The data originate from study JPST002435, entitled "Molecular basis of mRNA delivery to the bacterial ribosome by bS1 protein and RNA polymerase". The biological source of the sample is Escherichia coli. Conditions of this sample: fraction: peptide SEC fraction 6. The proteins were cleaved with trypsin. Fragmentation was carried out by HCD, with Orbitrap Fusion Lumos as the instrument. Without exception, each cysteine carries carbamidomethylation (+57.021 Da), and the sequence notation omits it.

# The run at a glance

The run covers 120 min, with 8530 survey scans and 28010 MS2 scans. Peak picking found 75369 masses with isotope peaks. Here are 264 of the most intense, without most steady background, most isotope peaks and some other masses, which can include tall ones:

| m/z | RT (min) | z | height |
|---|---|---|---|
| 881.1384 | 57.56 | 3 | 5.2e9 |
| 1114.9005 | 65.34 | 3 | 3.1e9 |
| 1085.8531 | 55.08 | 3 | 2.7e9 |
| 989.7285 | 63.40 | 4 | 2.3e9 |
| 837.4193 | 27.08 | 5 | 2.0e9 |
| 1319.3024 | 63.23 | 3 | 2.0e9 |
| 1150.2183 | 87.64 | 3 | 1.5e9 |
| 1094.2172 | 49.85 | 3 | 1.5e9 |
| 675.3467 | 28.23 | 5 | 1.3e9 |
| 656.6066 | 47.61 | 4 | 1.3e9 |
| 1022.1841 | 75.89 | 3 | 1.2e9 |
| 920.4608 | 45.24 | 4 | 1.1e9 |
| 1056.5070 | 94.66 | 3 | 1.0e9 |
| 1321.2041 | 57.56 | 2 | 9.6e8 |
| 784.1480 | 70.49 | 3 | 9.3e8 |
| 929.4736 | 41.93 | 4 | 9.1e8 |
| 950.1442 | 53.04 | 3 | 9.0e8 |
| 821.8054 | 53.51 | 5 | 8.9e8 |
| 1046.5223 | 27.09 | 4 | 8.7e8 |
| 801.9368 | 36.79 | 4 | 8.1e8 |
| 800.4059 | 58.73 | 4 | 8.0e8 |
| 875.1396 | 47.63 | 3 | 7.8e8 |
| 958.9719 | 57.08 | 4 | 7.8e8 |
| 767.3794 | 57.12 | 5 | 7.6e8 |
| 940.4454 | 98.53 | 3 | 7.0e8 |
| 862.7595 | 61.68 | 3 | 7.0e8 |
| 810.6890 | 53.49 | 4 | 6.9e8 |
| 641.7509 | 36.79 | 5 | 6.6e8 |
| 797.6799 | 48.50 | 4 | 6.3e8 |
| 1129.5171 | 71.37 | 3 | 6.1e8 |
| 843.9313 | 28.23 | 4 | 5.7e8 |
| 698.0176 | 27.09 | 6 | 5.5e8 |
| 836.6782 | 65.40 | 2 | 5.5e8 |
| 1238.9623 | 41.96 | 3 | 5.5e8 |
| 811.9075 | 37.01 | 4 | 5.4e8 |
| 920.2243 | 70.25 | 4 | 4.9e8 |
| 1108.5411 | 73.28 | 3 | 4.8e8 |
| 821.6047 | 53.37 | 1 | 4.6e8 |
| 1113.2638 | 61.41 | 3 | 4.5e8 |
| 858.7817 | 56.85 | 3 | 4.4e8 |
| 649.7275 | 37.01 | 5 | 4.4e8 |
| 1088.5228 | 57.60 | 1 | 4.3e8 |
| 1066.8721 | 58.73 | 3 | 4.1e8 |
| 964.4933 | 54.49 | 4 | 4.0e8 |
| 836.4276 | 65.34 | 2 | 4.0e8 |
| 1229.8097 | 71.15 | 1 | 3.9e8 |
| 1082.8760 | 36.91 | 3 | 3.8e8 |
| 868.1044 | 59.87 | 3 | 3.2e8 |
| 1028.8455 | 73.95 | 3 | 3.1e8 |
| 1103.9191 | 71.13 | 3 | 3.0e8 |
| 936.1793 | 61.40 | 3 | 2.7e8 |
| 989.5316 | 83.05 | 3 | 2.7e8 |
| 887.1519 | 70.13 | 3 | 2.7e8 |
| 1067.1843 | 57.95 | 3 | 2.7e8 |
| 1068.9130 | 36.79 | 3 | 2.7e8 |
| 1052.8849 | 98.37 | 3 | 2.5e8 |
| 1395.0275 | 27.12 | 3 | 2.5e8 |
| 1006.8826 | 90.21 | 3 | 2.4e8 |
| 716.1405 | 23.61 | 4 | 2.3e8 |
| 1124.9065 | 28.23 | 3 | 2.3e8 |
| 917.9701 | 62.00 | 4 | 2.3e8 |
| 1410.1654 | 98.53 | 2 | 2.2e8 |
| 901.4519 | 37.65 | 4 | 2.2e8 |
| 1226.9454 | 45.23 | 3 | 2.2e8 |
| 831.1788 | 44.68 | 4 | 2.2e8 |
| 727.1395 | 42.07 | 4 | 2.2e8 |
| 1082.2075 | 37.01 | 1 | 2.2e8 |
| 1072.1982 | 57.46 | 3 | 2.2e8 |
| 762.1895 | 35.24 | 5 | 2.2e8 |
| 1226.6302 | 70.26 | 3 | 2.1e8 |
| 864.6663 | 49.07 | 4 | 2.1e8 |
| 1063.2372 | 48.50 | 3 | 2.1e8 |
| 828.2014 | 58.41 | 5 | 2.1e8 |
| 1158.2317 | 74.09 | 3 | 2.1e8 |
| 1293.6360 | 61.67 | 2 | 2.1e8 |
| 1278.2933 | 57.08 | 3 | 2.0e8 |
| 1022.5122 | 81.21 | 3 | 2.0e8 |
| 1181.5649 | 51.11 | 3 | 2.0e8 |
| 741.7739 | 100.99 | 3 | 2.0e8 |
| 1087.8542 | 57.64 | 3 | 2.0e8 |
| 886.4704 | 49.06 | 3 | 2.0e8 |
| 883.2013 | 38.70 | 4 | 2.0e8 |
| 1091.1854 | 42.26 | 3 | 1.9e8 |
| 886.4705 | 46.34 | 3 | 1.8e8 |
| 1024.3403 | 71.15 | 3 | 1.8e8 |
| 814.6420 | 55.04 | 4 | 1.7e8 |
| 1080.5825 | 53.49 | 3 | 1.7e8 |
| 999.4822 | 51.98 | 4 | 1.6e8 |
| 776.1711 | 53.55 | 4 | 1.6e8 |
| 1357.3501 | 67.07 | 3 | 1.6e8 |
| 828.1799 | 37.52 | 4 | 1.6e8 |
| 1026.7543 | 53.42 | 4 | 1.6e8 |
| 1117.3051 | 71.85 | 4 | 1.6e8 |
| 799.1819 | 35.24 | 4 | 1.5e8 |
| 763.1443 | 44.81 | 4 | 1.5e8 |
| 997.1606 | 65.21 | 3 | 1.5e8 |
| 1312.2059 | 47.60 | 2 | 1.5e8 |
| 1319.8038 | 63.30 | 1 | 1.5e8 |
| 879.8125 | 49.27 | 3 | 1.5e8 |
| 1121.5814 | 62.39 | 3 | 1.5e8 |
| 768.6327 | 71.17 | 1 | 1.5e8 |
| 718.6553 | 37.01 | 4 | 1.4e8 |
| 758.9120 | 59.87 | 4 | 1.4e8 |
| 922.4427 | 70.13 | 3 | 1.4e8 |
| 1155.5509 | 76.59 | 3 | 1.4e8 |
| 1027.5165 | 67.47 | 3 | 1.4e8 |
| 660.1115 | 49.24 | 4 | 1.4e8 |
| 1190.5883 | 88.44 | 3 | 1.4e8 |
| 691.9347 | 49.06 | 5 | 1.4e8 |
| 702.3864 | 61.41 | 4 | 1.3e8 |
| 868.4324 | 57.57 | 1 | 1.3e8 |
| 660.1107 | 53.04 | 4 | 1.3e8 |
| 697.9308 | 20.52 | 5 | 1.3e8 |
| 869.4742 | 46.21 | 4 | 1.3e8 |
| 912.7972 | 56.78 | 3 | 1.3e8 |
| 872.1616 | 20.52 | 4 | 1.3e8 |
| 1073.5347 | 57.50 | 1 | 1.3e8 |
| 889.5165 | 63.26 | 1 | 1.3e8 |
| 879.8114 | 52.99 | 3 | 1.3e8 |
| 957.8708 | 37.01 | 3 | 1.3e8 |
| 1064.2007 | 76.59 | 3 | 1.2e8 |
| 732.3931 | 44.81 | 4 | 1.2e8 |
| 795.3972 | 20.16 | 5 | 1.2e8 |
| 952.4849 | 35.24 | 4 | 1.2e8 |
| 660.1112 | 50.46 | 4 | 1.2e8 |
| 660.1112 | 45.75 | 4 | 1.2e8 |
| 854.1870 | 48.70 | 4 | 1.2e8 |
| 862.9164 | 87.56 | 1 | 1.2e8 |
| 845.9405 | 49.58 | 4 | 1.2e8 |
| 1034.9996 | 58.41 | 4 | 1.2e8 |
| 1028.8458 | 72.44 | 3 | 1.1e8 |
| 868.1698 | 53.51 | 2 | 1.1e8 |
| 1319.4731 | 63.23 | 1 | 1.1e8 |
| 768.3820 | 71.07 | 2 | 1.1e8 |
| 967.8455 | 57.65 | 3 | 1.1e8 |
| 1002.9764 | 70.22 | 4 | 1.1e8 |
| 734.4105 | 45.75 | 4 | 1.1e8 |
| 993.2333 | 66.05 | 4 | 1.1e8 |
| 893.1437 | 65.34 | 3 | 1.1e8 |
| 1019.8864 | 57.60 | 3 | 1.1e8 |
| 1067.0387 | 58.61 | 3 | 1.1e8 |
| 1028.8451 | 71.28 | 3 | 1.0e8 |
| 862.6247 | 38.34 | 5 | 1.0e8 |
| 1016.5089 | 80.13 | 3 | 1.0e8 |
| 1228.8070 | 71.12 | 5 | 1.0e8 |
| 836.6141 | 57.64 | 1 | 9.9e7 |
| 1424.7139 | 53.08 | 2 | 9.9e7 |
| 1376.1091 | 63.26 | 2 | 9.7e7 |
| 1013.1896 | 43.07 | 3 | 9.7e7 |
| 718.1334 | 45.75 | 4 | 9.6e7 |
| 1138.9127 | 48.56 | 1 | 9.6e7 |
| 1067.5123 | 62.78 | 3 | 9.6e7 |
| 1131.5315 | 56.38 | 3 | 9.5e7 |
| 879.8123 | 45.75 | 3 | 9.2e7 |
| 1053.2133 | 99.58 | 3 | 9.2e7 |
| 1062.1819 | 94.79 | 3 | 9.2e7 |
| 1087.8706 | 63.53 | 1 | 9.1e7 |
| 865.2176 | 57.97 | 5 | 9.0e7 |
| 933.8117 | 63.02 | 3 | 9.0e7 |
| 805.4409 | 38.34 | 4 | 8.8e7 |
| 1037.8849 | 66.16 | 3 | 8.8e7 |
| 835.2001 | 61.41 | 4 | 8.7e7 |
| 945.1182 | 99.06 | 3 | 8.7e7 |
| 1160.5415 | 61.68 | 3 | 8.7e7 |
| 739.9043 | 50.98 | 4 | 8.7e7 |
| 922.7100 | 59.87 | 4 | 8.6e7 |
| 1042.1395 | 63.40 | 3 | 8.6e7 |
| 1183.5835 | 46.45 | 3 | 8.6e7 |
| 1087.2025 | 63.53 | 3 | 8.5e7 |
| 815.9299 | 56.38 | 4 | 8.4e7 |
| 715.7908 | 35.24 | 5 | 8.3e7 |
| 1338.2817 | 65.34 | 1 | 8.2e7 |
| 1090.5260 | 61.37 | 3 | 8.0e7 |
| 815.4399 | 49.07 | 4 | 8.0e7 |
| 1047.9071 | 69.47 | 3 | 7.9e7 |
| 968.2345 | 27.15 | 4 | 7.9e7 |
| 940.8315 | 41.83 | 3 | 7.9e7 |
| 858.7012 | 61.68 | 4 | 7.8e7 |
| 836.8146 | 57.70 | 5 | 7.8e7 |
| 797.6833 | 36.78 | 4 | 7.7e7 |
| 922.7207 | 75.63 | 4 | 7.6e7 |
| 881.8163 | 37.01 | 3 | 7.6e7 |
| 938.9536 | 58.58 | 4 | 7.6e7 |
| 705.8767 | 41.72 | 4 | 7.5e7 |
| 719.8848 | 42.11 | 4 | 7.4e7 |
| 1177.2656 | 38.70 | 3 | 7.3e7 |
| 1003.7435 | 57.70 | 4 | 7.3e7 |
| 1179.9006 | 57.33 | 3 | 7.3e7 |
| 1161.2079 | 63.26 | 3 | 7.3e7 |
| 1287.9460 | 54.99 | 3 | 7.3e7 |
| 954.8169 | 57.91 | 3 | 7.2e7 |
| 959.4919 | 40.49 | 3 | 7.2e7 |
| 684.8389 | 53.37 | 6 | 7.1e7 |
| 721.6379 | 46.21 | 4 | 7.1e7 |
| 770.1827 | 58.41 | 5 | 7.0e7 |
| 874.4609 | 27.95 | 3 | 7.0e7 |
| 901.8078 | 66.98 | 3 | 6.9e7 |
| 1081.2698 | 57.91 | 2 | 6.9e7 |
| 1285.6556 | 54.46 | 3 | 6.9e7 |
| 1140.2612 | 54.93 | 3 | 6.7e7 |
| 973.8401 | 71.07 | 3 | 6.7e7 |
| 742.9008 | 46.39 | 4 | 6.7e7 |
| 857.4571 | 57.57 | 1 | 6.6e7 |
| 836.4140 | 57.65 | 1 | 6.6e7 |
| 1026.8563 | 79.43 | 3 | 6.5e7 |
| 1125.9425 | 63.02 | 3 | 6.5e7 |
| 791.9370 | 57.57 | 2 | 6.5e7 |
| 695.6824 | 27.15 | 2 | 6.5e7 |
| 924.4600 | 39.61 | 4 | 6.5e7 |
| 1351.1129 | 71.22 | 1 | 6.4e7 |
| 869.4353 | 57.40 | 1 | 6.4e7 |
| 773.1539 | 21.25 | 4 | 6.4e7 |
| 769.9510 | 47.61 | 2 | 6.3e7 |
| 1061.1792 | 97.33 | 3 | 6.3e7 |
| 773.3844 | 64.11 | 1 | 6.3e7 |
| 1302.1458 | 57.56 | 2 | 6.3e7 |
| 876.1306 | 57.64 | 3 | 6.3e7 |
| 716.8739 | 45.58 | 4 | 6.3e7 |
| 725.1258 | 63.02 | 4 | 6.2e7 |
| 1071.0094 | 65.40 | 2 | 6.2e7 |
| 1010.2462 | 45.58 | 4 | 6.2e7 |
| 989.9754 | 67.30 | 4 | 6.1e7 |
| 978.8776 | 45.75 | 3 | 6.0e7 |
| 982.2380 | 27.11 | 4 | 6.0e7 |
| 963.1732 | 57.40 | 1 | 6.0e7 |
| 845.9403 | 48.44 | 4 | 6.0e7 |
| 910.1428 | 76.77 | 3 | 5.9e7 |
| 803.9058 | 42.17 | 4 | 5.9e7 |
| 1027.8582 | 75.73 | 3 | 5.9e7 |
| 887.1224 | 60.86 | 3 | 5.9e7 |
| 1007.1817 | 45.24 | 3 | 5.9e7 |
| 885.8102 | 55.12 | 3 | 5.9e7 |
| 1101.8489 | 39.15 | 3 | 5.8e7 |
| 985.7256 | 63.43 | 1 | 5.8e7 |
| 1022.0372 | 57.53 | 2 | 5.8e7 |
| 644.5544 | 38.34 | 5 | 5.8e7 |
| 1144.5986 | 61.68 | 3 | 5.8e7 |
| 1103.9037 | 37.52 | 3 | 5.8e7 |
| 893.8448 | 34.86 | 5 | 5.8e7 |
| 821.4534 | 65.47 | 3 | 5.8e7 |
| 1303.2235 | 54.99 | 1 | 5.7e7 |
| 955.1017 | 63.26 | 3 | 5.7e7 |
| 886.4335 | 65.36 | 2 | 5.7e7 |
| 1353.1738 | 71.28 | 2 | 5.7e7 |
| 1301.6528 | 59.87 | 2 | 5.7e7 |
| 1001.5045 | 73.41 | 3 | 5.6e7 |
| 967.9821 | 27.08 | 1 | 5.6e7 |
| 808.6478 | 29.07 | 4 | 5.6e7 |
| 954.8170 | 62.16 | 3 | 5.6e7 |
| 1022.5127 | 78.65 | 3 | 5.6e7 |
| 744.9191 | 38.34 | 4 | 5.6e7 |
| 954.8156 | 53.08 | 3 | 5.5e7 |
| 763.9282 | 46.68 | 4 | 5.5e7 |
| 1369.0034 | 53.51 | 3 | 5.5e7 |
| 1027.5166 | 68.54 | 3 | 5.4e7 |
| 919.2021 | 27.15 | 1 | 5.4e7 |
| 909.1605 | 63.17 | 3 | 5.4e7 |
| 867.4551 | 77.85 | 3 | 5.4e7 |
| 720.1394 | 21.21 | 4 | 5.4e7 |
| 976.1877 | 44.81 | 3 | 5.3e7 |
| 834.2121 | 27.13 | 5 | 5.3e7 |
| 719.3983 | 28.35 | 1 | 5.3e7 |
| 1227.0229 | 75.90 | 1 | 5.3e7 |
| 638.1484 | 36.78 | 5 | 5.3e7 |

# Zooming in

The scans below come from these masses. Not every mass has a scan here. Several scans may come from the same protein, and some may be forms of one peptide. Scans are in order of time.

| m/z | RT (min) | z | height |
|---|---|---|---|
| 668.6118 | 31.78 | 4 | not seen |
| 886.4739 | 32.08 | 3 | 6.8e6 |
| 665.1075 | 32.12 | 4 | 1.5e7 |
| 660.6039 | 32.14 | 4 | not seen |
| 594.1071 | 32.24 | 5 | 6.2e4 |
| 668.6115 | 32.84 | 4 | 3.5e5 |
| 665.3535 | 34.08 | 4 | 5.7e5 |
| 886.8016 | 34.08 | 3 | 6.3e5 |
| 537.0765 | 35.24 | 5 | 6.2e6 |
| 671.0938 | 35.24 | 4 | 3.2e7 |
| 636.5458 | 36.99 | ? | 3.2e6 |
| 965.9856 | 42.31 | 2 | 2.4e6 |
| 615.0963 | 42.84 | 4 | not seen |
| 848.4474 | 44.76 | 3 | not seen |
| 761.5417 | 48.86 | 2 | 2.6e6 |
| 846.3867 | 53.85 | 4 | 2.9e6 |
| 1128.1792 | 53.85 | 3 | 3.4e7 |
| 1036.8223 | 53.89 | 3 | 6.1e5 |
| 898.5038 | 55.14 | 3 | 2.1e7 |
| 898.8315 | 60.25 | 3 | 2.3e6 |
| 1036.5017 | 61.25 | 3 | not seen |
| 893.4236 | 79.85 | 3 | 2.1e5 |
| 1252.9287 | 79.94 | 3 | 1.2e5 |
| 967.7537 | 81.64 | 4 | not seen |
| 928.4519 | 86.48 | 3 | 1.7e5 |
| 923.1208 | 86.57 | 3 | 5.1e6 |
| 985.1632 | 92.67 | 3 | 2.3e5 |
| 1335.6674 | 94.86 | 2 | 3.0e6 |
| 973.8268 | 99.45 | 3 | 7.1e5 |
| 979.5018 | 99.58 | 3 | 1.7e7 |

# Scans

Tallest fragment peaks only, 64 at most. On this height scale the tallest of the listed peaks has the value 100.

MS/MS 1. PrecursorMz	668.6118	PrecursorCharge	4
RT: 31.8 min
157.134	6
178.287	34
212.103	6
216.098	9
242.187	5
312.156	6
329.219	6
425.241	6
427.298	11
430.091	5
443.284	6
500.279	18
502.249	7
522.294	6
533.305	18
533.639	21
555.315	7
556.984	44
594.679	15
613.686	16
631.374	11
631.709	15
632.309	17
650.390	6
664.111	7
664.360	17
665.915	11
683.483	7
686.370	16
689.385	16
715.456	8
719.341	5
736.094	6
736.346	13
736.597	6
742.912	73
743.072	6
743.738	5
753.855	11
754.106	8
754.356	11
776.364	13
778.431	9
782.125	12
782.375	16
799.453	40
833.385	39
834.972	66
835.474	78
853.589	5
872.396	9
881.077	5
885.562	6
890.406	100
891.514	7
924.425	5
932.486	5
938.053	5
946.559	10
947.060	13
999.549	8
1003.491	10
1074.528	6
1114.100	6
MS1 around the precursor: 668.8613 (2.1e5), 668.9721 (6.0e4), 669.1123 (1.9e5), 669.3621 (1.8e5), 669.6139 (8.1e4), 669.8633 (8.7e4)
Call: KGAE[+14.0157]LANSFKPDVIIALGGGSPMDAAK
Probability: 30%
Also possible: K[+14.0157]GAELANSFKPDVIIALGGGSPMDAAK (confidence 5%); anything else (confidence 65%)
From: Bifunctional aldehyde-alcohol dehydrogenase AdhE (adhE, P0A9Q8), if the peptide is right
Peak labels (first sequence):
890.406 y10
835.474 b16(2+) isotope
742.912 b14(2+)
834.972 b16(2+)
556.984 b16(3+)
799.453 b15(2+)
833.385 y9
533.639 b15(3+) isotope
533.305 b15(3+)
664.360 parent-NH3(4+)
632.309 y6
613.686 b18(3+)
686.370 b13(2+)
594.679 b17(3+)
776.364 y8
1003.491 y11
872.396 y10-H2O
891.514 b17(2+)
664.111 parent-H2O(4+)
502.249 y11(2+)
1074.528 y12
425.241 int(PDVI)
312.156 int(PDV)
719.341 y7
932.486 b9

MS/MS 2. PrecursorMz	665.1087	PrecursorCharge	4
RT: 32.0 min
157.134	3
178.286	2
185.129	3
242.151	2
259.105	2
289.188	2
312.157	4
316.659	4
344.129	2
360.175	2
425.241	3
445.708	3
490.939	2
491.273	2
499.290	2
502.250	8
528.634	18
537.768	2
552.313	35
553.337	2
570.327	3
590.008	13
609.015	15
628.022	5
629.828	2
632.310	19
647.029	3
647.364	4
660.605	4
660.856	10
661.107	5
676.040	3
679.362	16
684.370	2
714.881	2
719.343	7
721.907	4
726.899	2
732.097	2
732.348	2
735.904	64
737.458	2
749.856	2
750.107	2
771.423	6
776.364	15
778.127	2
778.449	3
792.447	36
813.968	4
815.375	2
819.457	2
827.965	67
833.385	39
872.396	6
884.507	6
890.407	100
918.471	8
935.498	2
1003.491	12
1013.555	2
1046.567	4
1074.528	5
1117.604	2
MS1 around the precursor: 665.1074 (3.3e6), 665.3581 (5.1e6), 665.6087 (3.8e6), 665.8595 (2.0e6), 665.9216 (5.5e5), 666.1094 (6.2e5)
Call: KGAELANSFKPDVIIALGGGSPMDAAK
Probability: 99%
From: Bifunctional aldehyde-alcohol dehydrogenase AdhE (adhE, P0A9Q8)
Peak labels:
890.407 y10
827.965 b16(2+)
735.904 b14(2+)
833.385 y9
792.447 b15(2+)
552.313 b16(3+)
632.310 y6
528.634 b15(3+)
679.362 b13(2+)
776.364 y8
609.015 b18(3+)
590.008 b17(3+)
1003.491 y11
660.856 parent-NH3(4+)
502.250 y11(2+)
918.471 b9
719.343 y7
884.507 b17(2+)
872.396 y10-H2O
628.022 b19(3+)
661.107 parent-NH3(4+) isotope
1074.528 y12
660.605 parent-H2O(4+)
1046.567 b10
316.659 y6(2+)
647.364 b20(3+) isotope
312.157 int(PDV)
445.708 y10(2+)
425.241 int(PDVI)
570.327 b6
676.040 b21(3+)
157.134 int(LA-CO)
647.029 b20(3+)
185.129 int(LA)
684.370 b7
629.828 b12(2+)
491.273 b14(3+) isotope
289.188 y3
499.290 b5
819.457 b16-NH3(2+)
1013.555 b21(2+)
242.151 int(ALG)
726.899 b14-H2O(2+)
537.768 y12(2+)
490.939 b14(3+)
935.498 y19-NH3(2+)
344.129 int(PMD)
259.105 int(GGGS)
815.375 y9-H2O
360.175 y7(2+)

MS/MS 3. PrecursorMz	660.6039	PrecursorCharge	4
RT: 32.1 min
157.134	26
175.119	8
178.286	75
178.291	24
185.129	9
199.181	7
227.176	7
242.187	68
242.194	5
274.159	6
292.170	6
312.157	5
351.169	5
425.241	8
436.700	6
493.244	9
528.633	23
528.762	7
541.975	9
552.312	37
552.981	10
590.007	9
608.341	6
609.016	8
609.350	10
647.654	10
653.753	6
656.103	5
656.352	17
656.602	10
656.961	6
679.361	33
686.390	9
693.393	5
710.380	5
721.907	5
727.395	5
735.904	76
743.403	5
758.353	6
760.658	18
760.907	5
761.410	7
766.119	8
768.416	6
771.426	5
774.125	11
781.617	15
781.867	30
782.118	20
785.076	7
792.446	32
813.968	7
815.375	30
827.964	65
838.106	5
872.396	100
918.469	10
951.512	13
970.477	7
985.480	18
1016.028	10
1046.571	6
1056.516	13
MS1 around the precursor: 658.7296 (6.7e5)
Call: KGAELANSFKPDVIIALGGGSPMD[-18.0106]AAK
Probability: 20%
Also possible: KGAELANSFKPDVIIALGGGS[-18.0106]PMDAAK (confidence 15%); anything else (confidence 65%)
From: Bifunctional aldehyde-alcohol dehydrogenase AdhE (adhE, P0A9Q8), if the peptide is right
Peak labels (first sequence):
872.396 y10
735.904 b14(2+)
827.964 b16(2+)
552.312 b16(3+)
679.361 b13(2+)
792.446 b15(2+)
815.375 y9
157.134 int(LA-CO)
528.633 b15(3+)
985.480 y11
656.352 parent-NH3(4+)
1056.516 y12
609.350 b18(3+) isotope
918.469 b9
656.602 parent-NH3(4+) isotope
185.129 int(LA)
590.007 b17(3+)
493.244 y11(2+)
609.016 b18(3+)
425.241 int(PDVI)
199.181 int(II-CO)
227.176 int(II)
528.762 y12(2+)
758.353 y8
1046.571 b10
436.700 y10(2+)
312.157 int(PDV)
351.169 y7(2+)
656.103 parent-H2O(4+)
727.395 b14-NH3(2+)

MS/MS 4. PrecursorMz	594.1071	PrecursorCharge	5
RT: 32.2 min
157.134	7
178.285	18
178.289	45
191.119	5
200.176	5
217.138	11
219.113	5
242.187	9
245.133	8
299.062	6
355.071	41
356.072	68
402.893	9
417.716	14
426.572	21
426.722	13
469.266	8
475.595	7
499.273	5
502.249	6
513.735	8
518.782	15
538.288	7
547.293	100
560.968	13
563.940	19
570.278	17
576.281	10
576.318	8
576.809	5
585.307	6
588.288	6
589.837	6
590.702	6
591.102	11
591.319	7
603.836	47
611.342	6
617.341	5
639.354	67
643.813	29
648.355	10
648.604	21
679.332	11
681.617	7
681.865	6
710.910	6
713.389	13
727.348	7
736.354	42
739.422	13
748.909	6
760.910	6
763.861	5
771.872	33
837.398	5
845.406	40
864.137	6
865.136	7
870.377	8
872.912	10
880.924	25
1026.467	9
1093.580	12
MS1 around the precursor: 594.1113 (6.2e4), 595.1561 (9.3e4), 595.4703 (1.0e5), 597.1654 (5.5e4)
Call: ERVHSAATIAGIAFANAFLGVCHSMAHK
Probability: 90%
From: Bifunctional aldehyde-alcohol dehydrogenase AdhE (adhE, P0A9Q8)
Peak labels:
547.293 b11(2+)
639.354 b13(2+)
603.836 b12(2+)
736.354 y13(2+)
845.406 y15(2+)
771.872 y14(2+)
643.813 y11(2+)
880.924 y16(2+)
426.572 b13(3+)
563.940 y15(3+)
570.278 y10(2+)
518.782 b10(2+)
417.716 b8-H2O(2+)
560.968 b17(3+)
426.722 b8(2+)
1093.580 b11
679.332 y12(2+)
1026.467 y9
402.893 b12(3+)
513.735 y9(2+)
870.377 y7
475.595 b14(3+)
727.348 y13-H2O(2+)
538.288 b11-H2O(2+)
590.702 parent-NH3(5+)
191.119 int(AF-CO)
219.113 int(AF)
499.273 b15(3+)

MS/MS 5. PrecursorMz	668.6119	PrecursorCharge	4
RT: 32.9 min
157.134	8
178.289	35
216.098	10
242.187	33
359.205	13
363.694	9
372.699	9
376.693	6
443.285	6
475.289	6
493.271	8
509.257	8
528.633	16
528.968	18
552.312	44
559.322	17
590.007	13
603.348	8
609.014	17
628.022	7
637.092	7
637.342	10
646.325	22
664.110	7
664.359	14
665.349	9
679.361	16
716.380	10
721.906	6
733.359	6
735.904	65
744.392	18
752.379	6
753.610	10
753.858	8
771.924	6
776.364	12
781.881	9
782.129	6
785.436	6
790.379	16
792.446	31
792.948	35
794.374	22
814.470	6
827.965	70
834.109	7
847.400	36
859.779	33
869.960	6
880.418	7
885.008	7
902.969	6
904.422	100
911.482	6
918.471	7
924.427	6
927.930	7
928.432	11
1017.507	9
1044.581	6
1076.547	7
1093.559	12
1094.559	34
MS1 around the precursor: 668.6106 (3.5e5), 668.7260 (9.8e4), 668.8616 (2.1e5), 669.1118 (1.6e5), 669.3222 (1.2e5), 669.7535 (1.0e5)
Call: no peptide assigned

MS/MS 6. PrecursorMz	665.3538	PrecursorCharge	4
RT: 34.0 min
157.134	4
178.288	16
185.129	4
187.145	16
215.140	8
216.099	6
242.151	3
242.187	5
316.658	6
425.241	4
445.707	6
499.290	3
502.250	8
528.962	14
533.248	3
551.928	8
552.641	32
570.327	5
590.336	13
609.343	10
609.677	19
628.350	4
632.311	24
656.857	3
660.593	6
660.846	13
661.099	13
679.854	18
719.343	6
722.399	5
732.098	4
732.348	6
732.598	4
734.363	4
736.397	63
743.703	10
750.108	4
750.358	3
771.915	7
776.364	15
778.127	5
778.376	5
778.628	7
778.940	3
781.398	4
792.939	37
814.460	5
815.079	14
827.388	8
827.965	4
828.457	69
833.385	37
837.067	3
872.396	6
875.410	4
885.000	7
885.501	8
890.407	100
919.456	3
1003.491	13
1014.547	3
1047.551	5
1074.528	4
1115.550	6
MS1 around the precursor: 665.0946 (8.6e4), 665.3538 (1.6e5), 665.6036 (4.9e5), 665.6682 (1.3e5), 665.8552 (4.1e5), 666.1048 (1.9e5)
Relative to scan 2, this peptide measures about 0.98 Da heavier. The peaks in common include scan 2's y7, y8, y9, y10, y10(2+), y11, y11(2+) and y12. Shifted by that mass, divided by the ion's charge: that scan's b9 to 919.456, b10 to 1047.551, b13(2+) to 679.854, b14(2+) to 736.397, b15(2+) to 792.939.
Call: KGAELAN[+0.9840]SFKPDVIIALGGGSPMDAAK
Probability: 95%
From: Bifunctional aldehyde-alcohol dehydrogenase AdhE (adhE, P0A9Q8)
Peak labels:
890.407 y10
828.457 b16(2+)
736.397 b14(2+)
833.385 y9
792.939 b15(2+)
552.641 b16(3+)
632.311 y6
609.677 b18(3+) isotope
679.854 b13(2+)
776.364 y8
528.962 b15(3+)
590.336 b17(3+)
1003.491 y11
660.846 parent-H2O(4+)
661.099 parent-NH3(4+)
609.343 b18(3+)
885.501 b17(2+) isotope
502.250 y11(2+)
885.000 b17(2+)
872.396 y10-H2O
719.343 y7
316.658 y6(2+)
445.707 y10(2+)
570.327 b6
1047.551 b10
628.350 b19(3+)
157.134 int(LA-CO)
425.241 int(PDVI)
1074.528 y12
185.129 int(LA)
919.456 b9
242.151 int(ALG)
499.290 b5

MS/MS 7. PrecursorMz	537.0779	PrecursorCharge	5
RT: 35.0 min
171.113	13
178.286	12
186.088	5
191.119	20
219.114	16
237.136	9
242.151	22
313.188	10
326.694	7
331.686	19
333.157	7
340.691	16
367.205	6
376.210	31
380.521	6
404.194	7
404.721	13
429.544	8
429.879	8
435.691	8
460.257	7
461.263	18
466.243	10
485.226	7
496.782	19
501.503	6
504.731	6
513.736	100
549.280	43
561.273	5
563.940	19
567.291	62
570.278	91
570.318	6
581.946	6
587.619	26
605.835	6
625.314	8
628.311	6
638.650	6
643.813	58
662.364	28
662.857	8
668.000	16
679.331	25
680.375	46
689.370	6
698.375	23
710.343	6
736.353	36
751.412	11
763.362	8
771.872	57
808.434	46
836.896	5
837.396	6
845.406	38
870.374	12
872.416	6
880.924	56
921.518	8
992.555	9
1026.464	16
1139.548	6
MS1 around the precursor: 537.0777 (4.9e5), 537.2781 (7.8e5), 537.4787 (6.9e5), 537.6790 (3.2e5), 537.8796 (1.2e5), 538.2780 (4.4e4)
Compared with scan 4, this peptide measures about 285.15 Da lighter. Shared peaks include that scan's y10(2+), y11(2+), y12(2+), y13(2+), y14(2+), y15(2+), y15(3+) and y16(2+). Moved by the same mass, divided by the ion's charge: that scan's b10(2+) to 376.210 (b8(2+) here), b11 to 808.434 (b9 here), b11(2+) to 404.721 (b9(2+) here), b12(2+) to 461.263 (b10(2+) here), b13(2+) to 496.782 (b11(2+) here).
Call: VHSAATIAGIAFANAFLGVCHSMAHK
Probability: 99%
From: Bifunctional aldehyde-alcohol dehydrogenase AdhE (adhE, P0A9Q8)
Peak labels:
513.736 y9(2+)
570.278 y10(2+)
567.291 b6
643.813 y11(2+)
771.872 y14(2+)
880.924 y16(2+)
680.375 b7
808.434 b9
549.280 b6-H2O
845.406 y15(2+)
736.353 y13(2+)
376.210 b8(2+)
662.364 b7-H2O
587.619 y16(3+)
679.331 y12(2+)
698.375 b15(2+)
242.151 int(IAG)
191.119 int(AF-CO)
331.686 b7-H2O(2+)
496.782 b11(2+)
563.940 y15(3+)
461.263 b10(2+)
668.000 y19(3+)
1026.464 y9
219.114 int(AF)
340.691 b7(2+)
404.721 b9(2+)
171.113 int(GI)
870.374 y7
751.412 b8
466.243 b5
313.188 int(AGIA)
992.555 b11
237.136 b2
763.362 y14-NH3(2+)
435.691 y7(2+)
662.857 b14(2+)
625.314 y17(3+)
429.879 y11(3+) isotope
429.544 y11(3+)
921.518 b10
404.194 int(AFAN)
333.157 int(FAN)
485.226 y8(2+)
837.396 y15-NH3(2+) isotope
872.416 y16-NH3(2+)
710.343 y6
504.731 y9-H2O(2+)
605.835 b13(2+)
1139.548 y10
570.318 b12(2+)
380.521 y10(3+)
367.205 b8-H2O(2+)
689.370 b15-H2O(2+)
186.088 int(AN)
561.273 y10-H2O(2+)
836.896 y15-NH3(2+)

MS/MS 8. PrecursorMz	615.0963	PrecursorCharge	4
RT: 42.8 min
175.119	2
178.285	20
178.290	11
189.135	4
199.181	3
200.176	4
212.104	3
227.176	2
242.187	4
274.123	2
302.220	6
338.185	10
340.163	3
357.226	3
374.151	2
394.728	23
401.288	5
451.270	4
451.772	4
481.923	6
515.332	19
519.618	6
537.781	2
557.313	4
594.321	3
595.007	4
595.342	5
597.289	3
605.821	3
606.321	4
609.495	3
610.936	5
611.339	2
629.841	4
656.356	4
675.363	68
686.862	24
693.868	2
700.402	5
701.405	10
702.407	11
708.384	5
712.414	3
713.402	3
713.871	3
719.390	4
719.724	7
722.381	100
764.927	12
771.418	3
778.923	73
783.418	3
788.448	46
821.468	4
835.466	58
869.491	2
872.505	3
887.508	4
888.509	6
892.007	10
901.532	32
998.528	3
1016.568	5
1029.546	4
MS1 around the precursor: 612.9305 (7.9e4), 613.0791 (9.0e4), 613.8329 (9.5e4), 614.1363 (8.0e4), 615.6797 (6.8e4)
Call: LGSQFHIPHGLANALLICNVIR[+14.0157]
Probability: 90%
From: Bifunctional aldehyde-alcohol dehydrogenase AdhE (adhE, P0A9Q8)
Peak labels:
722.381 b14(2+)
778.923 b15(2+)
675.363 y5
835.466 b16(2+)
788.448 y6
901.532 y7
686.862 b13(2+)
394.728 y6(2+)
515.332 y4
338.185 y5(2+)
892.007 b17(2+)
719.724 b20(3+) isotope
302.220 y2
481.923 b14(3+)
519.618 b15(3+)
401.288 y3
595.342 b17(3+) isotope
189.135 y1
451.772 y7(2+) isotope
557.313 b16(3+)
451.270 y7(2+)
629.841 b12(2+)
719.390 b20(3+)
595.007 b17(3+)
783.418 b7
199.181 int(LL-CO)
594.321 b11(2+)
771.418 y6-NH3
713.871 b14-NH3(2+)
712.414 y13-NH3(2+)
227.176 int(LL)
537.781 b10(2+)
274.123 int(IC)
374.151 int(CNV)

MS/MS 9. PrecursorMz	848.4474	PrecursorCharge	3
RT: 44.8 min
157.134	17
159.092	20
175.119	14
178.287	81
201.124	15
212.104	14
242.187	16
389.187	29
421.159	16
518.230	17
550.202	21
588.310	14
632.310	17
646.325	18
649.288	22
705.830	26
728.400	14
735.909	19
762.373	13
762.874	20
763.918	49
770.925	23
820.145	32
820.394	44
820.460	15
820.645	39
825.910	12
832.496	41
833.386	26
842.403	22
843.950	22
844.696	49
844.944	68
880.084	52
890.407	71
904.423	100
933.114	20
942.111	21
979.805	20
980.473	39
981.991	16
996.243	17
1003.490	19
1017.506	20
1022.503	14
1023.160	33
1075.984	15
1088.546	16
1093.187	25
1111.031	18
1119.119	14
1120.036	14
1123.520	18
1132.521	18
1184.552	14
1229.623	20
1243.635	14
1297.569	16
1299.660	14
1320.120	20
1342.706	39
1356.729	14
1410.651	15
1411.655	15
Call: not identified

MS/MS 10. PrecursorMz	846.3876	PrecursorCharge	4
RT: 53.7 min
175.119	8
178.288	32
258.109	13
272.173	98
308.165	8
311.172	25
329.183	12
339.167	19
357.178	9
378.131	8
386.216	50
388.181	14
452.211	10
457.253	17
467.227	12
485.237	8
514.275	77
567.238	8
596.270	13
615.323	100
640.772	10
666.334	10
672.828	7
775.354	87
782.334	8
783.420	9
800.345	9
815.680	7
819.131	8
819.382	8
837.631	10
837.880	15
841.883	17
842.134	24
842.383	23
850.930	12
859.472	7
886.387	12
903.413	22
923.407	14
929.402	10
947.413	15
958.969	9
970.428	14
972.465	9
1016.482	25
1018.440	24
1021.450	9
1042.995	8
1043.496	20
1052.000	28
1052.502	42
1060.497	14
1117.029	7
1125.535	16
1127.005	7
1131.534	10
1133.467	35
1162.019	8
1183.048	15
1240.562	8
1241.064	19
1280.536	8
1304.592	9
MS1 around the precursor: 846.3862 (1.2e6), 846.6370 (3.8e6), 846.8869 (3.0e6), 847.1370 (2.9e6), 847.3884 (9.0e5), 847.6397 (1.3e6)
Call: EAGVQEADFLANVDKLSEDAFDDQCTGANPR
Probability: 99%
From: Bifunctional aldehyde-alcohol dehydrogenase AdhE (adhE, P0A9Q8)
Peak labels:
615.323 y6
272.173 y2
775.354 y7
514.275 y5
386.216 y3
1052.502 b20(2+) isotope
1133.467 y10
1052.000 b20(2+)
1016.482 b19(2+)
1018.440 y9
842.134 parent-NH3(4+)
842.383 parent-NH3(4+) isotope
903.413 y8
1043.496 b20-NH3(2+)
1241.064 b23(2+) isotope
339.167 b4-H2O
457.253 y4
841.883 parent-H2O(4+)
1125.535 b21(2+)
947.413 b9
1183.048 b22(2+)
388.181 y7(2+)
1060.497 b10
258.109 b3
596.270 b6-H2O
467.227 b5-H2O
329.183 a4
886.387 y8-NH3
850.930 b16(2+)
452.211 y8(2+)
1131.534 b11
640.772 y11(2+)
929.402 b9-H2O
1304.592 b24(2+)
800.345 b8
958.969 b18(2+)
357.178 b4
1240.562 b23(2+)
1042.995 b20-H2O(2+)
1280.536 y11
567.238 y10(2+)
782.334 b8-H2O
378.131 int(FDD)
485.237 b5
1162.019 y21(2+)
308.165 y6(2+)
175.119 y1
1117.029 b21-NH3(2+)

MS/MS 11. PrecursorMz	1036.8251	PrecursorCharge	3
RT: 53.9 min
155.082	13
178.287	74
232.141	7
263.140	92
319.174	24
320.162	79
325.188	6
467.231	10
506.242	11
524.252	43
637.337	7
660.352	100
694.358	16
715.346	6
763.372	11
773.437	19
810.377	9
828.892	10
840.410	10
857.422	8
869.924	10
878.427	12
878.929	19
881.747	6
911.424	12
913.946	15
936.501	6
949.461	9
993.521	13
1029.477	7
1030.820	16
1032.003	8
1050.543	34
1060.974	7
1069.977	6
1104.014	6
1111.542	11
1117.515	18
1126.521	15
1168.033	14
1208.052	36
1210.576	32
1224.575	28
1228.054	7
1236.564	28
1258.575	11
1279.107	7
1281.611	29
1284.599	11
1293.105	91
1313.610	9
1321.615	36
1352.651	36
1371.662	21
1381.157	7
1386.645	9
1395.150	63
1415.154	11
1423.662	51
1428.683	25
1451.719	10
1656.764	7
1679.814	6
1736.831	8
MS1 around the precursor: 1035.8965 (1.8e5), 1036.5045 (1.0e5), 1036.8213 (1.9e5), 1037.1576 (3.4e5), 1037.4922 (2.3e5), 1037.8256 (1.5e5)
Call: HSTGGVGDVTSLM[+15.9949]LGPMVAACGGYIPMISGR at M+1
Probability: 90%
From: Thymidine phosphorylase (deoA, Q8XB35)
Peak labels:
660.352 y6
1352.651 y13
1050.543 y10
1210.576 y11
1281.611 y12
1224.575 b25(2+)
1428.683 b15
319.174 y3
1371.662 b14
773.437 y7
878.929 b18(2+) isotope
1030.820 parent-NH3(3+)
913.946 b19(2+)
1168.033 b24(2+)
155.082 int(GP)
993.521 y9
878.427 b18(2+)
911.424 b10
1258.575 b13
763.372 b16(2+)
1111.542 b12
828.892 b17(2+)
1451.719 y14
840.410 y16(2+)
810.377 b9
949.461 b20(2+)
1736.831 y17
232.141 y2
1656.764 b17
1029.477 b21(2+)
936.501 y8
1679.814 y16

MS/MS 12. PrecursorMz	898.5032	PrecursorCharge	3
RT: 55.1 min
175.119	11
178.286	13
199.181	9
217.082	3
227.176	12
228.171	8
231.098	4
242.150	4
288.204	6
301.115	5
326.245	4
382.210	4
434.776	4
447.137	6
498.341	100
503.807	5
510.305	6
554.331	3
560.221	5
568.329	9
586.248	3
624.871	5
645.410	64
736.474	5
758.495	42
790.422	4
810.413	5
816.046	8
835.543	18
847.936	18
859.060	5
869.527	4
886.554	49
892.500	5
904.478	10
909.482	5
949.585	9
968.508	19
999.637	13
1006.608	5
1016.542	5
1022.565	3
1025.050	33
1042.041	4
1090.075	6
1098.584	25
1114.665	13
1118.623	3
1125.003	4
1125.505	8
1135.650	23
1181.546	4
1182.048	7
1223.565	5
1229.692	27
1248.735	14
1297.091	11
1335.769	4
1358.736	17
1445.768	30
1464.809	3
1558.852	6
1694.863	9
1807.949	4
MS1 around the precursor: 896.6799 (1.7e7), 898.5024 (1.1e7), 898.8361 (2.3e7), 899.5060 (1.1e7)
Call: LIVKPNAVNGELSEDDIQLFPLLR
Probability: 99%
From: Glutaredoxin 2 (grxB, P0AC61)
Peak labels:
498.341 y4
645.410 y5
886.554 y7
758.495 y6
1025.050 b19(2+)
1445.768 y12
1229.692 y10
1098.584 b20(2+)
1135.650 b11
968.508 b18(2+)
847.936 b16(2+)
835.543 b8
1358.736 y11
1248.735 b12
1114.665 y9
999.637 y8
227.176 b2
175.119 y1
904.478 b17(2+)
1694.863 b16
199.181 a2
568.329 b11(2+)
949.585 b9
228.171 int(VK)
1090.075 b20-NH3(2+)
1558.852 y13
447.137 int(SEDD)
288.204 y2
1006.608 b10
736.474 b7
624.871 b12(2+)
1016.542 b19-NH3(2+)
301.115 int(NGE)
503.807 b10(2+)
892.500 parent-H2O(3+)
242.150 int(IQ)
326.245 b3
869.527 y7-NH3
1807.949 b17
1335.769 b13
382.210 int(PNAV)
790.422 b15(2+)
1464.809 b14
217.082 int(SE)
1118.623 b11-NH3

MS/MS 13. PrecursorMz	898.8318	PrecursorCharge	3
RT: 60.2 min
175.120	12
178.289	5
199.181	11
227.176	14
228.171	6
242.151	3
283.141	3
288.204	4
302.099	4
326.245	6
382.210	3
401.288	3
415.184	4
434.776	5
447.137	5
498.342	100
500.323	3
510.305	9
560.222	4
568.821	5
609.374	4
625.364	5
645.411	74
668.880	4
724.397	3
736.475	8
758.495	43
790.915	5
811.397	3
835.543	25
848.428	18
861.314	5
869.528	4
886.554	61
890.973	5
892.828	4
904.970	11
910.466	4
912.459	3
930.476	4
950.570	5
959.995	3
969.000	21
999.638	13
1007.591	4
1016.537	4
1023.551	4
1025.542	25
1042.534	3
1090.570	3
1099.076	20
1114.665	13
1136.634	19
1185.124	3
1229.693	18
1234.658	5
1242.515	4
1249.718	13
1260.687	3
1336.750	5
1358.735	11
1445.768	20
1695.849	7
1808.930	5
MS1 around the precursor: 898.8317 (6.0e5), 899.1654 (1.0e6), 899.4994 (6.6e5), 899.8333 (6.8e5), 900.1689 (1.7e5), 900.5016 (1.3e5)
Relative to scan 12, this peptide measures about 0.99 Da heavier. The peaks in common include that scan's y5, y6, y7, y8, y9, y10, y11 and y12. Shifted by that mass, divided by the ion's charge: scan 12's b9 to 950.570, b10 to 1007.591, b11 to 1136.634, b11(2+) to 568.821, b12 to 1249.718.
Call: LIVKPNAVN[+0.9840]GELSEDDIQLFPLLR
Probability: 99%
From: Glutaredoxin 2 (grxB, P0AC61)
Peak labels:
498.342 y4
645.411 y5
886.554 y7
758.495 y6
835.543 b8
1025.542 b19(2+)
969.000 b18(2+)
1099.076 b20(2+)
1445.768 y12
1136.634 b11
848.428 b16(2+)
1229.693 y10
227.176 b2
999.638 y8
1114.665 y9
1249.718 b12
175.120 y1
904.970 b17(2+)
199.181 a2
1358.735 y11
736.475 b7
1695.849 b16
228.171 int(VK)
326.245 b3
625.364 b12(2+)
950.570 b9
447.137 int(SEDD)
1808.930 b17
568.821 b11(2+)
1336.750 b13
1234.658 y22(2+)
790.915 b15(2+)
892.828 parent-H2O(3+)
930.476 y16(2+)
869.528 y7-NH3
1007.591 b10
288.204 y2
668.880 b13(2+)
302.099 int(N[+0.9840]GE)
1016.537 b19-H2O(2+)
415.184 int(N[+0.9840]GEL)
724.397 b14-H2O(2+)
1260.687 b23(2+)
1090.570 b20-NH3(2+)
1185.124 y21(2+)
242.151 int(IQ)
500.323 y8(2+)
382.210 int(PNAV)
959.995 b18-H2O(2+)
401.288 y3
283.141 int(PNA)

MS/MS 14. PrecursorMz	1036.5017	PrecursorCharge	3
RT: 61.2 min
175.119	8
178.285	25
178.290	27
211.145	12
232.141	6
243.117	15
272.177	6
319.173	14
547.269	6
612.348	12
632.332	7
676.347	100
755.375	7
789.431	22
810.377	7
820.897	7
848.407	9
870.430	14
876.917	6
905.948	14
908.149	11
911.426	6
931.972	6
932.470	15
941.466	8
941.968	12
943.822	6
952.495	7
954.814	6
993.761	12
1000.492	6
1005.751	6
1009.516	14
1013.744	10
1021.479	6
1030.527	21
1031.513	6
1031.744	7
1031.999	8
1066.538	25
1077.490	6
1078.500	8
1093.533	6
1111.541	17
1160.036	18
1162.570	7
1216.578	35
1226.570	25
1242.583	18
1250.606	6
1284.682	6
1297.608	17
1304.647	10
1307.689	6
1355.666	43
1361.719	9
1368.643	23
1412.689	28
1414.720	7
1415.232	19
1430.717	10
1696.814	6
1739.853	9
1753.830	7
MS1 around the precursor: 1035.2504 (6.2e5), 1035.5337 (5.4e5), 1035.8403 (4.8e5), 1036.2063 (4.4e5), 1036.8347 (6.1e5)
Call: HSTGGVGDVTSLMLGPMVAACGGYIPM[+15.9949]ISGR
Probability: 99%
From: Thymidine phosphorylase (deoA, Q8XB35)
Peak labels:
676.347 y6
1355.666 b14
1216.578 b25(2+)
1412.689 b15
1226.570 y11
1066.538 y10
1368.643 y13
789.431 y7
1242.583 b13
1160.036 b24(2+)
1111.541 b12
1297.608 y12
319.173 y3
870.430 b18(2+)
905.948 b19(2+)
1009.516 y9
612.348 y6-CH4SO
941.968 b20(2+) isotope
211.145 int(IP)
1304.647 y13-CH4SO
1739.853 b18
848.407 y16(2+)
941.466 b20(2+)
1078.500 b23(2+)
175.119 y1
1162.570 y11-CH4SO
952.495 y8
820.897 b17(2+)
810.377 b9
755.375 b16(2+)
876.917 y17(2+)
1093.533 b12-H2O
911.426 b10
547.269 b12-H2O(2+)
1021.479 b21(2+)
232.141 y2

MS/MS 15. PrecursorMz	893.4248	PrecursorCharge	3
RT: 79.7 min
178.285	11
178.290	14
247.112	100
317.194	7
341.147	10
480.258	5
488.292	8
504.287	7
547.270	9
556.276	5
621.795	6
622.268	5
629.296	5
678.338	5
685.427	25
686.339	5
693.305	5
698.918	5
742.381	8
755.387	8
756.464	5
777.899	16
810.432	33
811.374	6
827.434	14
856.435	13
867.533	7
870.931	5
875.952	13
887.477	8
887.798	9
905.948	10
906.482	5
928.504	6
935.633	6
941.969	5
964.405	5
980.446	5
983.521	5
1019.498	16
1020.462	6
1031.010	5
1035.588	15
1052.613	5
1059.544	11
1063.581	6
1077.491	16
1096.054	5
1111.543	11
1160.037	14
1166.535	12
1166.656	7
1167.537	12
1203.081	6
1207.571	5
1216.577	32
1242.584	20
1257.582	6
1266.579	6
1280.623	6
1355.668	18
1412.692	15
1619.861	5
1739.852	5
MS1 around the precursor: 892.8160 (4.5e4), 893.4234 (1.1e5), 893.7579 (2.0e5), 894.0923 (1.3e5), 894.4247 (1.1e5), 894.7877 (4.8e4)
Compared with scan 14, the neutral mass is about 429.23 Da lighter. The peaks in common include scan 14's b12, b13, b14, b15, b18, b19(2+), b24(2+) and b25(2+). Moved by the same mass: that scan's y6 to 247.112 (y2 here).
Call: HSTGGVGDVTSLMLGPMVAACGGYIPM
Probability: 90%
From: Thymidine phosphorylase (deoA, Q8XB35)
Peak labels:
247.112 y2
1216.577 b25(2+)
1242.584 b13
1355.668 b14
1412.692 b15
1160.037 b24(2+)
1111.543 b12
905.948 b19(2+)
547.270 b12-H2O(2+)
621.795 b13(2+)
1266.579 y12
1739.852 b18
693.305 b8-H2O
678.338 b14(2+)
980.446 b11-H2O
1207.571 b25-H2O(2+)
556.276 b12(2+)

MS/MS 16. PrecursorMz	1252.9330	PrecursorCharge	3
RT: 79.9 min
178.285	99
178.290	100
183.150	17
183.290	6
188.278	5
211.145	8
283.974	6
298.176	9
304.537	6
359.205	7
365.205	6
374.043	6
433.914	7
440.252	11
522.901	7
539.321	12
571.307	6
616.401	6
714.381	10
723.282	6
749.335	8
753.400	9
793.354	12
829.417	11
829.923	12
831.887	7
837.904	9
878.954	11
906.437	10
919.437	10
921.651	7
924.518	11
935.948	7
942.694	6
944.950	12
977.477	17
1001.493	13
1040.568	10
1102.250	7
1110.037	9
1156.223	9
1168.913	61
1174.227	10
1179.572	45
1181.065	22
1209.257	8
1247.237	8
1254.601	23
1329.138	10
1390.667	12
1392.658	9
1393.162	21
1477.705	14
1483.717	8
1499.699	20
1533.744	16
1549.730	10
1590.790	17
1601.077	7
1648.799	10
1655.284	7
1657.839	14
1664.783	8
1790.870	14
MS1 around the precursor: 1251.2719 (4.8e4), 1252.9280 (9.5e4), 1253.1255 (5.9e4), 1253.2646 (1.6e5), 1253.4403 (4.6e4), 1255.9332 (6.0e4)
Call: unassigned

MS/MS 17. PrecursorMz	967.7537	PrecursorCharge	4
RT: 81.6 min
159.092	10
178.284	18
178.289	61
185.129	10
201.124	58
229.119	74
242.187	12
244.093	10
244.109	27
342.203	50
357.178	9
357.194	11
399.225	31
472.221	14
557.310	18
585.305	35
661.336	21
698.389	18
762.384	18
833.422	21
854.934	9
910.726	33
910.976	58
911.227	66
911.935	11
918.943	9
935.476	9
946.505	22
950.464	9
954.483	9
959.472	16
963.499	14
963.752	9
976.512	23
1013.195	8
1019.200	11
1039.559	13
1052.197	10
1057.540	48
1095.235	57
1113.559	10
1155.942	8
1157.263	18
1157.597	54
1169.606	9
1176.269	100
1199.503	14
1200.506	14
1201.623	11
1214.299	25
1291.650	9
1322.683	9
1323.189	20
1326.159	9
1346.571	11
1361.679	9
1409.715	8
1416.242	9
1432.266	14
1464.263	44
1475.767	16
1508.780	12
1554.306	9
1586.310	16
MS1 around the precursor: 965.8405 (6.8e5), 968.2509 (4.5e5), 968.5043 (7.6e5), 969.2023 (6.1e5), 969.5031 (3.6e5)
Call: DLIGWIDQPSVELSNALMHHPDINLILATGGPGM[+15.9949]VK
Probability: 90%
From: Bifunctional aldehyde-alcohol dehydrogenase AdhE (adhE, P0A9Q8)
Peak labels:
1176.269 y33(3+)
229.119 b2
911.227 y34(4+) 2nd isotope
910.976 y34(4+) isotope
201.124 a2
1095.235 y31(3+)
1157.597 y32(3+) isotope
342.203 b3
1057.540 y30(3+)
1464.263 y28(2+)
585.305 b5
910.726 y34(4+)
399.225 b4
244.109 int(GW)
976.512 y28(3+)
946.505 y10
833.422 y9
661.336 y7
1323.189 y25(2+) isotope
1157.263 y32(3+)
557.310 a5
698.389 b6
762.384 y8
963.499 parent-NH3(4+)
472.221 int(GWID)
1432.266 y28-CH4SO(2+)
1201.623 y23(2+)
357.194 int(IGW)
1019.200 y29(3+)
159.092 imm(W)
185.129 int(AL)
244.093 int(DQ)
1322.683 y25(2+)
357.178 int(IDQ)
963.752 parent-NH3(4+) isotope
1291.650 b23(2+)

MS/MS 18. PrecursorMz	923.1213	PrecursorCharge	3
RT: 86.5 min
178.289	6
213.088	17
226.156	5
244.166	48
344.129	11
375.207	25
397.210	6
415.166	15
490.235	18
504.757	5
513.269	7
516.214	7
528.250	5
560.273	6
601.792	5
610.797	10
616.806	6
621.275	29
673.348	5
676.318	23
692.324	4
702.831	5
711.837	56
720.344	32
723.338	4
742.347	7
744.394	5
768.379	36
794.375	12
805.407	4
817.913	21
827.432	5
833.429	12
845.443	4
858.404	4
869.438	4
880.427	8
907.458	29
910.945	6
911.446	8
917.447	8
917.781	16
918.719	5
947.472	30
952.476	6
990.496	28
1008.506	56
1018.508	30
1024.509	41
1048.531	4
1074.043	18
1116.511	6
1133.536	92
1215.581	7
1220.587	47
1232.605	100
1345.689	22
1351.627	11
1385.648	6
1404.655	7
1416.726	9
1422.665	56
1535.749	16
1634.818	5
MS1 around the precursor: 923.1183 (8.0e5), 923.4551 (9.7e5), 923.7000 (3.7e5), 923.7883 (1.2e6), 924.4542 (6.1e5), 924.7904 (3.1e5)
Call: PYLADYALTPDMAIVDANLVMDMPK
Probability: 55%
Also possible: YPLADYALTPDMAIVDANLVMDMPK (confidence 20%); anything else (confidence 25%)
Peak labels (first sequence):
1232.605 y11
1133.536 y10
1422.665 b13
1008.506 b9
244.166 y2
1220.587 b11
720.344 y6
947.472 y8
1018.508 y9
621.275 y5
907.458 b8
990.496 b9-H2O
375.207 y3
1345.689 y12
490.235 y4
213.088 int(PD)
1535.749 b14
917.781 parent-NH3(3+) isotope
415.166 int(PDMA)
833.429 y7
794.375 b7
344.129 int(PDM)
1351.627 b12
1416.726 y13
917.447 parent-NH3(3+)
880.427 y16(2+)
1404.655 b13-H2O
1215.581 y11-NH3
616.806 y11(2+)
1116.511 y10-NH3
560.273 b5
673.348 y12(2+)
528.250 int(PDMAI)
226.156 y2-H2O
1634.818 b15
723.338 b6

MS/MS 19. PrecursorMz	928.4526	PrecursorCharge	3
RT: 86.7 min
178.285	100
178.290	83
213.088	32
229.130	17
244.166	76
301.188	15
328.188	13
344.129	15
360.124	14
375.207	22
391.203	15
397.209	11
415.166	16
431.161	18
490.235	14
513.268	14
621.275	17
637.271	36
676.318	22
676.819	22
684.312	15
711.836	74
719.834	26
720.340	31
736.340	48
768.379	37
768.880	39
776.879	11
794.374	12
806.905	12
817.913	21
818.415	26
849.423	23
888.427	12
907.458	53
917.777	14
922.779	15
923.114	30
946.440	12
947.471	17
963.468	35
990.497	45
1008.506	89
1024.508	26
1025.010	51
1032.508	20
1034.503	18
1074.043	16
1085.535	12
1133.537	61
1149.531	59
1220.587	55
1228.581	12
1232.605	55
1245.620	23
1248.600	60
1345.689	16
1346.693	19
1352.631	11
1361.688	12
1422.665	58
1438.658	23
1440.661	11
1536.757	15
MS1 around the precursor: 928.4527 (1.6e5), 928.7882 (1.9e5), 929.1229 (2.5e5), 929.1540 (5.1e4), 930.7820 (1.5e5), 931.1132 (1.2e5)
Call: YPLADYALTPDMAIVDANLVM[+15.9949]DMPK
Probability: 95%
From: Bifunctional aldehyde-alcohol dehydrogenase AdhE (adhE, P0A9Q8)
Peak labels:
1008.506 b9
244.166 y2
1248.600 y11
1149.531 y10
1422.665 b13
1220.587 b11
907.458 b8
736.340 y6
990.497 b9-H2O
637.271 y5
963.468 y8
923.114 parent-NH3(3+) isotope
849.423 y7
375.207 y3
1034.503 y9
415.166 int(PDMA)
344.129 int(PDM)
922.779 parent-NH3(3+)
490.235 y4
328.188 int(IVD)
1085.535 y10-CH4SO
888.427 y16(2+)
946.440 y8-NH3
1361.688 y12
794.374 b7
397.209 int(PLAD)

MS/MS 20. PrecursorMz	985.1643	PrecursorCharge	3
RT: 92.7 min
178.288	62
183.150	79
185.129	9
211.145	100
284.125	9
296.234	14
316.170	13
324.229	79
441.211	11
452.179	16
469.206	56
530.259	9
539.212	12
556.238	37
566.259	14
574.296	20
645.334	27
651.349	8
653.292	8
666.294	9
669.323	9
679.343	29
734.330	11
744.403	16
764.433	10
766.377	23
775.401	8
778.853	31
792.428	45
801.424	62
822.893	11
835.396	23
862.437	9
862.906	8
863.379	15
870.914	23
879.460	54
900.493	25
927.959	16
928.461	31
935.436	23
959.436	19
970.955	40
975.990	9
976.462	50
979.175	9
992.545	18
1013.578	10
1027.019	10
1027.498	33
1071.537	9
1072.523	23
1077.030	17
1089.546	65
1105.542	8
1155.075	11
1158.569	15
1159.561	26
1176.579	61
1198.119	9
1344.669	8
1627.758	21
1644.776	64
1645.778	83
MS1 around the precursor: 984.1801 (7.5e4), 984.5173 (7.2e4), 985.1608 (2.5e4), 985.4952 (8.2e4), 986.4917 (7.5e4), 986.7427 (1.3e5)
Call: VGSGAFM[+15.9949]PTYELSEALAEAIVGVAN[+0.9840]GAGVR
Probability: 50%
Also possible: anything else (confidence 50%)
From: Thymidine phosphorylase (deoA, Q8XB35), if the peptide is right
Peak labels:
801.424 y9
645.334 y7
900.493 y10
574.296 y6
744.403 y8
1013.578 y11
666.294 b7

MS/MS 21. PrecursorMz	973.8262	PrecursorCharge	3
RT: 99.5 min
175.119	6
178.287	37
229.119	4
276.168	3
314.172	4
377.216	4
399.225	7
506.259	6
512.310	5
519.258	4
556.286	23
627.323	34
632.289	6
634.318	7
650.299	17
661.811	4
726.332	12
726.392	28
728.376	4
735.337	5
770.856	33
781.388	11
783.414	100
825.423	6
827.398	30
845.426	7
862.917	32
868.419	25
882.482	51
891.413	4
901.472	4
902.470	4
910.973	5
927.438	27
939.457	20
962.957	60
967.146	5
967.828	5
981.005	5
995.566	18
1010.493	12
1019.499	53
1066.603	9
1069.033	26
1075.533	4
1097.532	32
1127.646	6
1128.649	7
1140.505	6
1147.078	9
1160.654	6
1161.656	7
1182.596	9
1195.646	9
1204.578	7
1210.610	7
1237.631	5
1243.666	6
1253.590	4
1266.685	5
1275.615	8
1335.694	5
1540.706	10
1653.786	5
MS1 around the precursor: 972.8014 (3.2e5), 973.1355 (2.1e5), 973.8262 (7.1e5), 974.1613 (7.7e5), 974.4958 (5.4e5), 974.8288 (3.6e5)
Call: VGSGAFMPTYELSEALAEAIVGVAN[-17.0265]GAGVR
Probability: 70%
Also possible: anything else (confidence 30%)
From: Thymidine phosphorylase (deoA, Q8XB35), if the peptide is right
Peak labels:
783.414 y9
882.482 y10
627.323 y7
726.392 y8
556.286 y6
995.566 y11
650.299 b7
1540.706 b15
1066.603 y12
1195.646 y13
175.119 y1
632.289 b7-H2O
1140.505 b11
1653.786 b16
967.828 parent-H2O(3+)
1266.685 y14
1253.590 b12
314.172 int(EAL)
519.258 b6

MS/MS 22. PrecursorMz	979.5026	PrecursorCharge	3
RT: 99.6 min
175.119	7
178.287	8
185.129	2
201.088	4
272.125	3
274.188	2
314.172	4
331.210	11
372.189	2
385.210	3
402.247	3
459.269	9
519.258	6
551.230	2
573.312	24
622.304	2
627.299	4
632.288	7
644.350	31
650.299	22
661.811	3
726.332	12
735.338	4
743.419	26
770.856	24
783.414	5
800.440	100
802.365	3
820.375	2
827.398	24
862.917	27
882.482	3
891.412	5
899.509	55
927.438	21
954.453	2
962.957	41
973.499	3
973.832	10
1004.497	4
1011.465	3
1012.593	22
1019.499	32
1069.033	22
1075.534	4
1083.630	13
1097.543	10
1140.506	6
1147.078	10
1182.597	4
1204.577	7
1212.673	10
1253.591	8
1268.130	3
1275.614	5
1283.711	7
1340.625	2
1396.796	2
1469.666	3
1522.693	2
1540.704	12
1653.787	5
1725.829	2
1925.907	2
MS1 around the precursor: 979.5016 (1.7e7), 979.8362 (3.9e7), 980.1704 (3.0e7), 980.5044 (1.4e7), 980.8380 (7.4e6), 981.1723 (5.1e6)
Call: VGSGAFMPTYELSEALAEAIVGVANGAGVR
Probability: 99%
From: Thymidine phosphorylase (deoA, Q8XB35)
Peak labels:
800.440 y9
899.509 y10
644.350 y7
743.419 y8
573.312 y6
1012.593 y11
650.299 b7
1083.630 y12
1540.704 b15
331.210 y3
973.832 parent-NH3(3+)
1212.673 y13
459.269 y5
1253.591 b12
632.288 b7-H2O
175.119 y1
1283.711 y14
1140.506 b11
519.258 b6
1653.787 b16
783.414 y9-NH3
201.088 int(EA)
314.172 int(EAL)
973.499 parent-H2O(3+)
1469.666 b14
272.125 int(AEA)
385.210 int(EALA)
402.247 y4
1011.465 b10
882.482 y10-NH3
622.304 a7
372.189 b5
1522.693 b15-H2O
274.188 y2
185.129 int(AL)
1396.796 y15
1340.625 b13

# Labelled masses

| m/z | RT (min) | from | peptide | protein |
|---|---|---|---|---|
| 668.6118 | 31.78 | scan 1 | KGAE[+14.0157]LANSFKPDVIIALGGGSPMDAAK (only a guess) | adhE, if the peptide is right |
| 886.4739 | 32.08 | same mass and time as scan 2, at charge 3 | KGAELANSFKPDVIIALGGGSPMDAAK | adhE |
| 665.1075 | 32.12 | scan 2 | KGAELANSFKPDVIIALGGGSPMDAAK | adhE |
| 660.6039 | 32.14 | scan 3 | KGAELANSFKPDVIIALGGGSPMD[-18.0106]AAK (only a guess) | adhE, if the peptide is right |
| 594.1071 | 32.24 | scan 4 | ERVHSAATIAGIAFANAFLGVCHSMAHK | adhE |
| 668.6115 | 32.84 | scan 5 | no label | - |
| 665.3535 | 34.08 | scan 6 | KGAELAN[+0.9840]SFKPDVIIALGGGSPMDAAK | adhE |
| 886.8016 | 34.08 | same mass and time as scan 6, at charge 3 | KGAELAN[+0.9840]SFKPDVIIALGGGSPMDAAK | adhE |
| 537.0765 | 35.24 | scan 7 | VHSAATIAGIAFANAFLGVCHSMAHK | adhE |
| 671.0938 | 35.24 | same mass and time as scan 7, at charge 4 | VHSAATIAGIAFANAFLGVCHSMAHK | adhE |
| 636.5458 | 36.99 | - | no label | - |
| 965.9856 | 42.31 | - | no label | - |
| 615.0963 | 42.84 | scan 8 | LGSQFHIPHGLANALLICNVIR[+14.0157] | adhE |
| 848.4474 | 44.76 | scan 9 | no label | - |
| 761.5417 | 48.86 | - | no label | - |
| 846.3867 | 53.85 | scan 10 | EAGVQEADFLANVDKLSEDAFDDQCTGANPR | adhE |
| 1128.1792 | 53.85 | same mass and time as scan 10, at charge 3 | EAGVQEADFLANVDKLSEDAFDDQCTGANPR | adhE |
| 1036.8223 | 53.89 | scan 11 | HSTGGVGDVTSLM[+15.9949]LGPMVAACGGYIPMISGR at M+1 | deoA |
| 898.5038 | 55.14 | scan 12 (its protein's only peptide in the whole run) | LIVKPNAVNGELSEDDIQLFPLLR | grxB (rests on one peptide) |
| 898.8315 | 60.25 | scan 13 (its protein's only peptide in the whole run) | LIVKPNAVN[+0.9840]GELSEDDIQLFPLLR | grxB (rests on one peptide) |
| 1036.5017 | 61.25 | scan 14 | HSTGGVGDVTSLMLGPMVAACGGYIPM[+15.9949]ISGR | deoA |
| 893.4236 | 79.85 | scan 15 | HSTGGVGDVTSLMLGPMVAACGGYIPM | deoA |
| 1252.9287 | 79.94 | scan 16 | no label | - |
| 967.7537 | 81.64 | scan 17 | DLIGWIDQPSVELSNALMHHPDINLILATGGPGM[+15.9949]VK | adhE |
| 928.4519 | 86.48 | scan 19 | YPLADYALTPDMAIVDANLVM[+15.9949]DMPK | adhE |
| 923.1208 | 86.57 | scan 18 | PYLADYALTPDMAIVDANLVMDMPK (uncertain) | - |
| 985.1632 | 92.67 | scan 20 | VGSGAFM[+15.9949]PTYELSEALAEAIVGVAN[+0.9840]GAGVR (uncertain) | deoA, if the peptide is right |
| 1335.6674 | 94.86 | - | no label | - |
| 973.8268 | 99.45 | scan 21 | VGSGAFMPTYELSEALAEAIVGVAN[-17.0265]GAGVR (uncertain) | deoA, if the peptide is right |
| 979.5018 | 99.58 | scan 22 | VGSGAFMPTYELSEALAEAIVGVANGAGVR | deoA |

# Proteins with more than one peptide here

- Scans 2, 4, 6, 7, 8, 10, 17 and 19: 7 peptides of Bifunctional aldehyde-alcohol dehydrogenase AdhE (adhE, P0A9Q8). These scans cover residues 165-200, 527-553, 620-644, 701-750 and 817-847 of its 891 residues. Scans 1 and 3 may belong here too.
- Scans 11, 14, 15 and 22: 3 peptides of Thymidine phosphorylase (deoA, Q8XB35). These scans cover residues 85-115 and 205-234 of its 440 residues. Scans 20 and 21 may belong here too.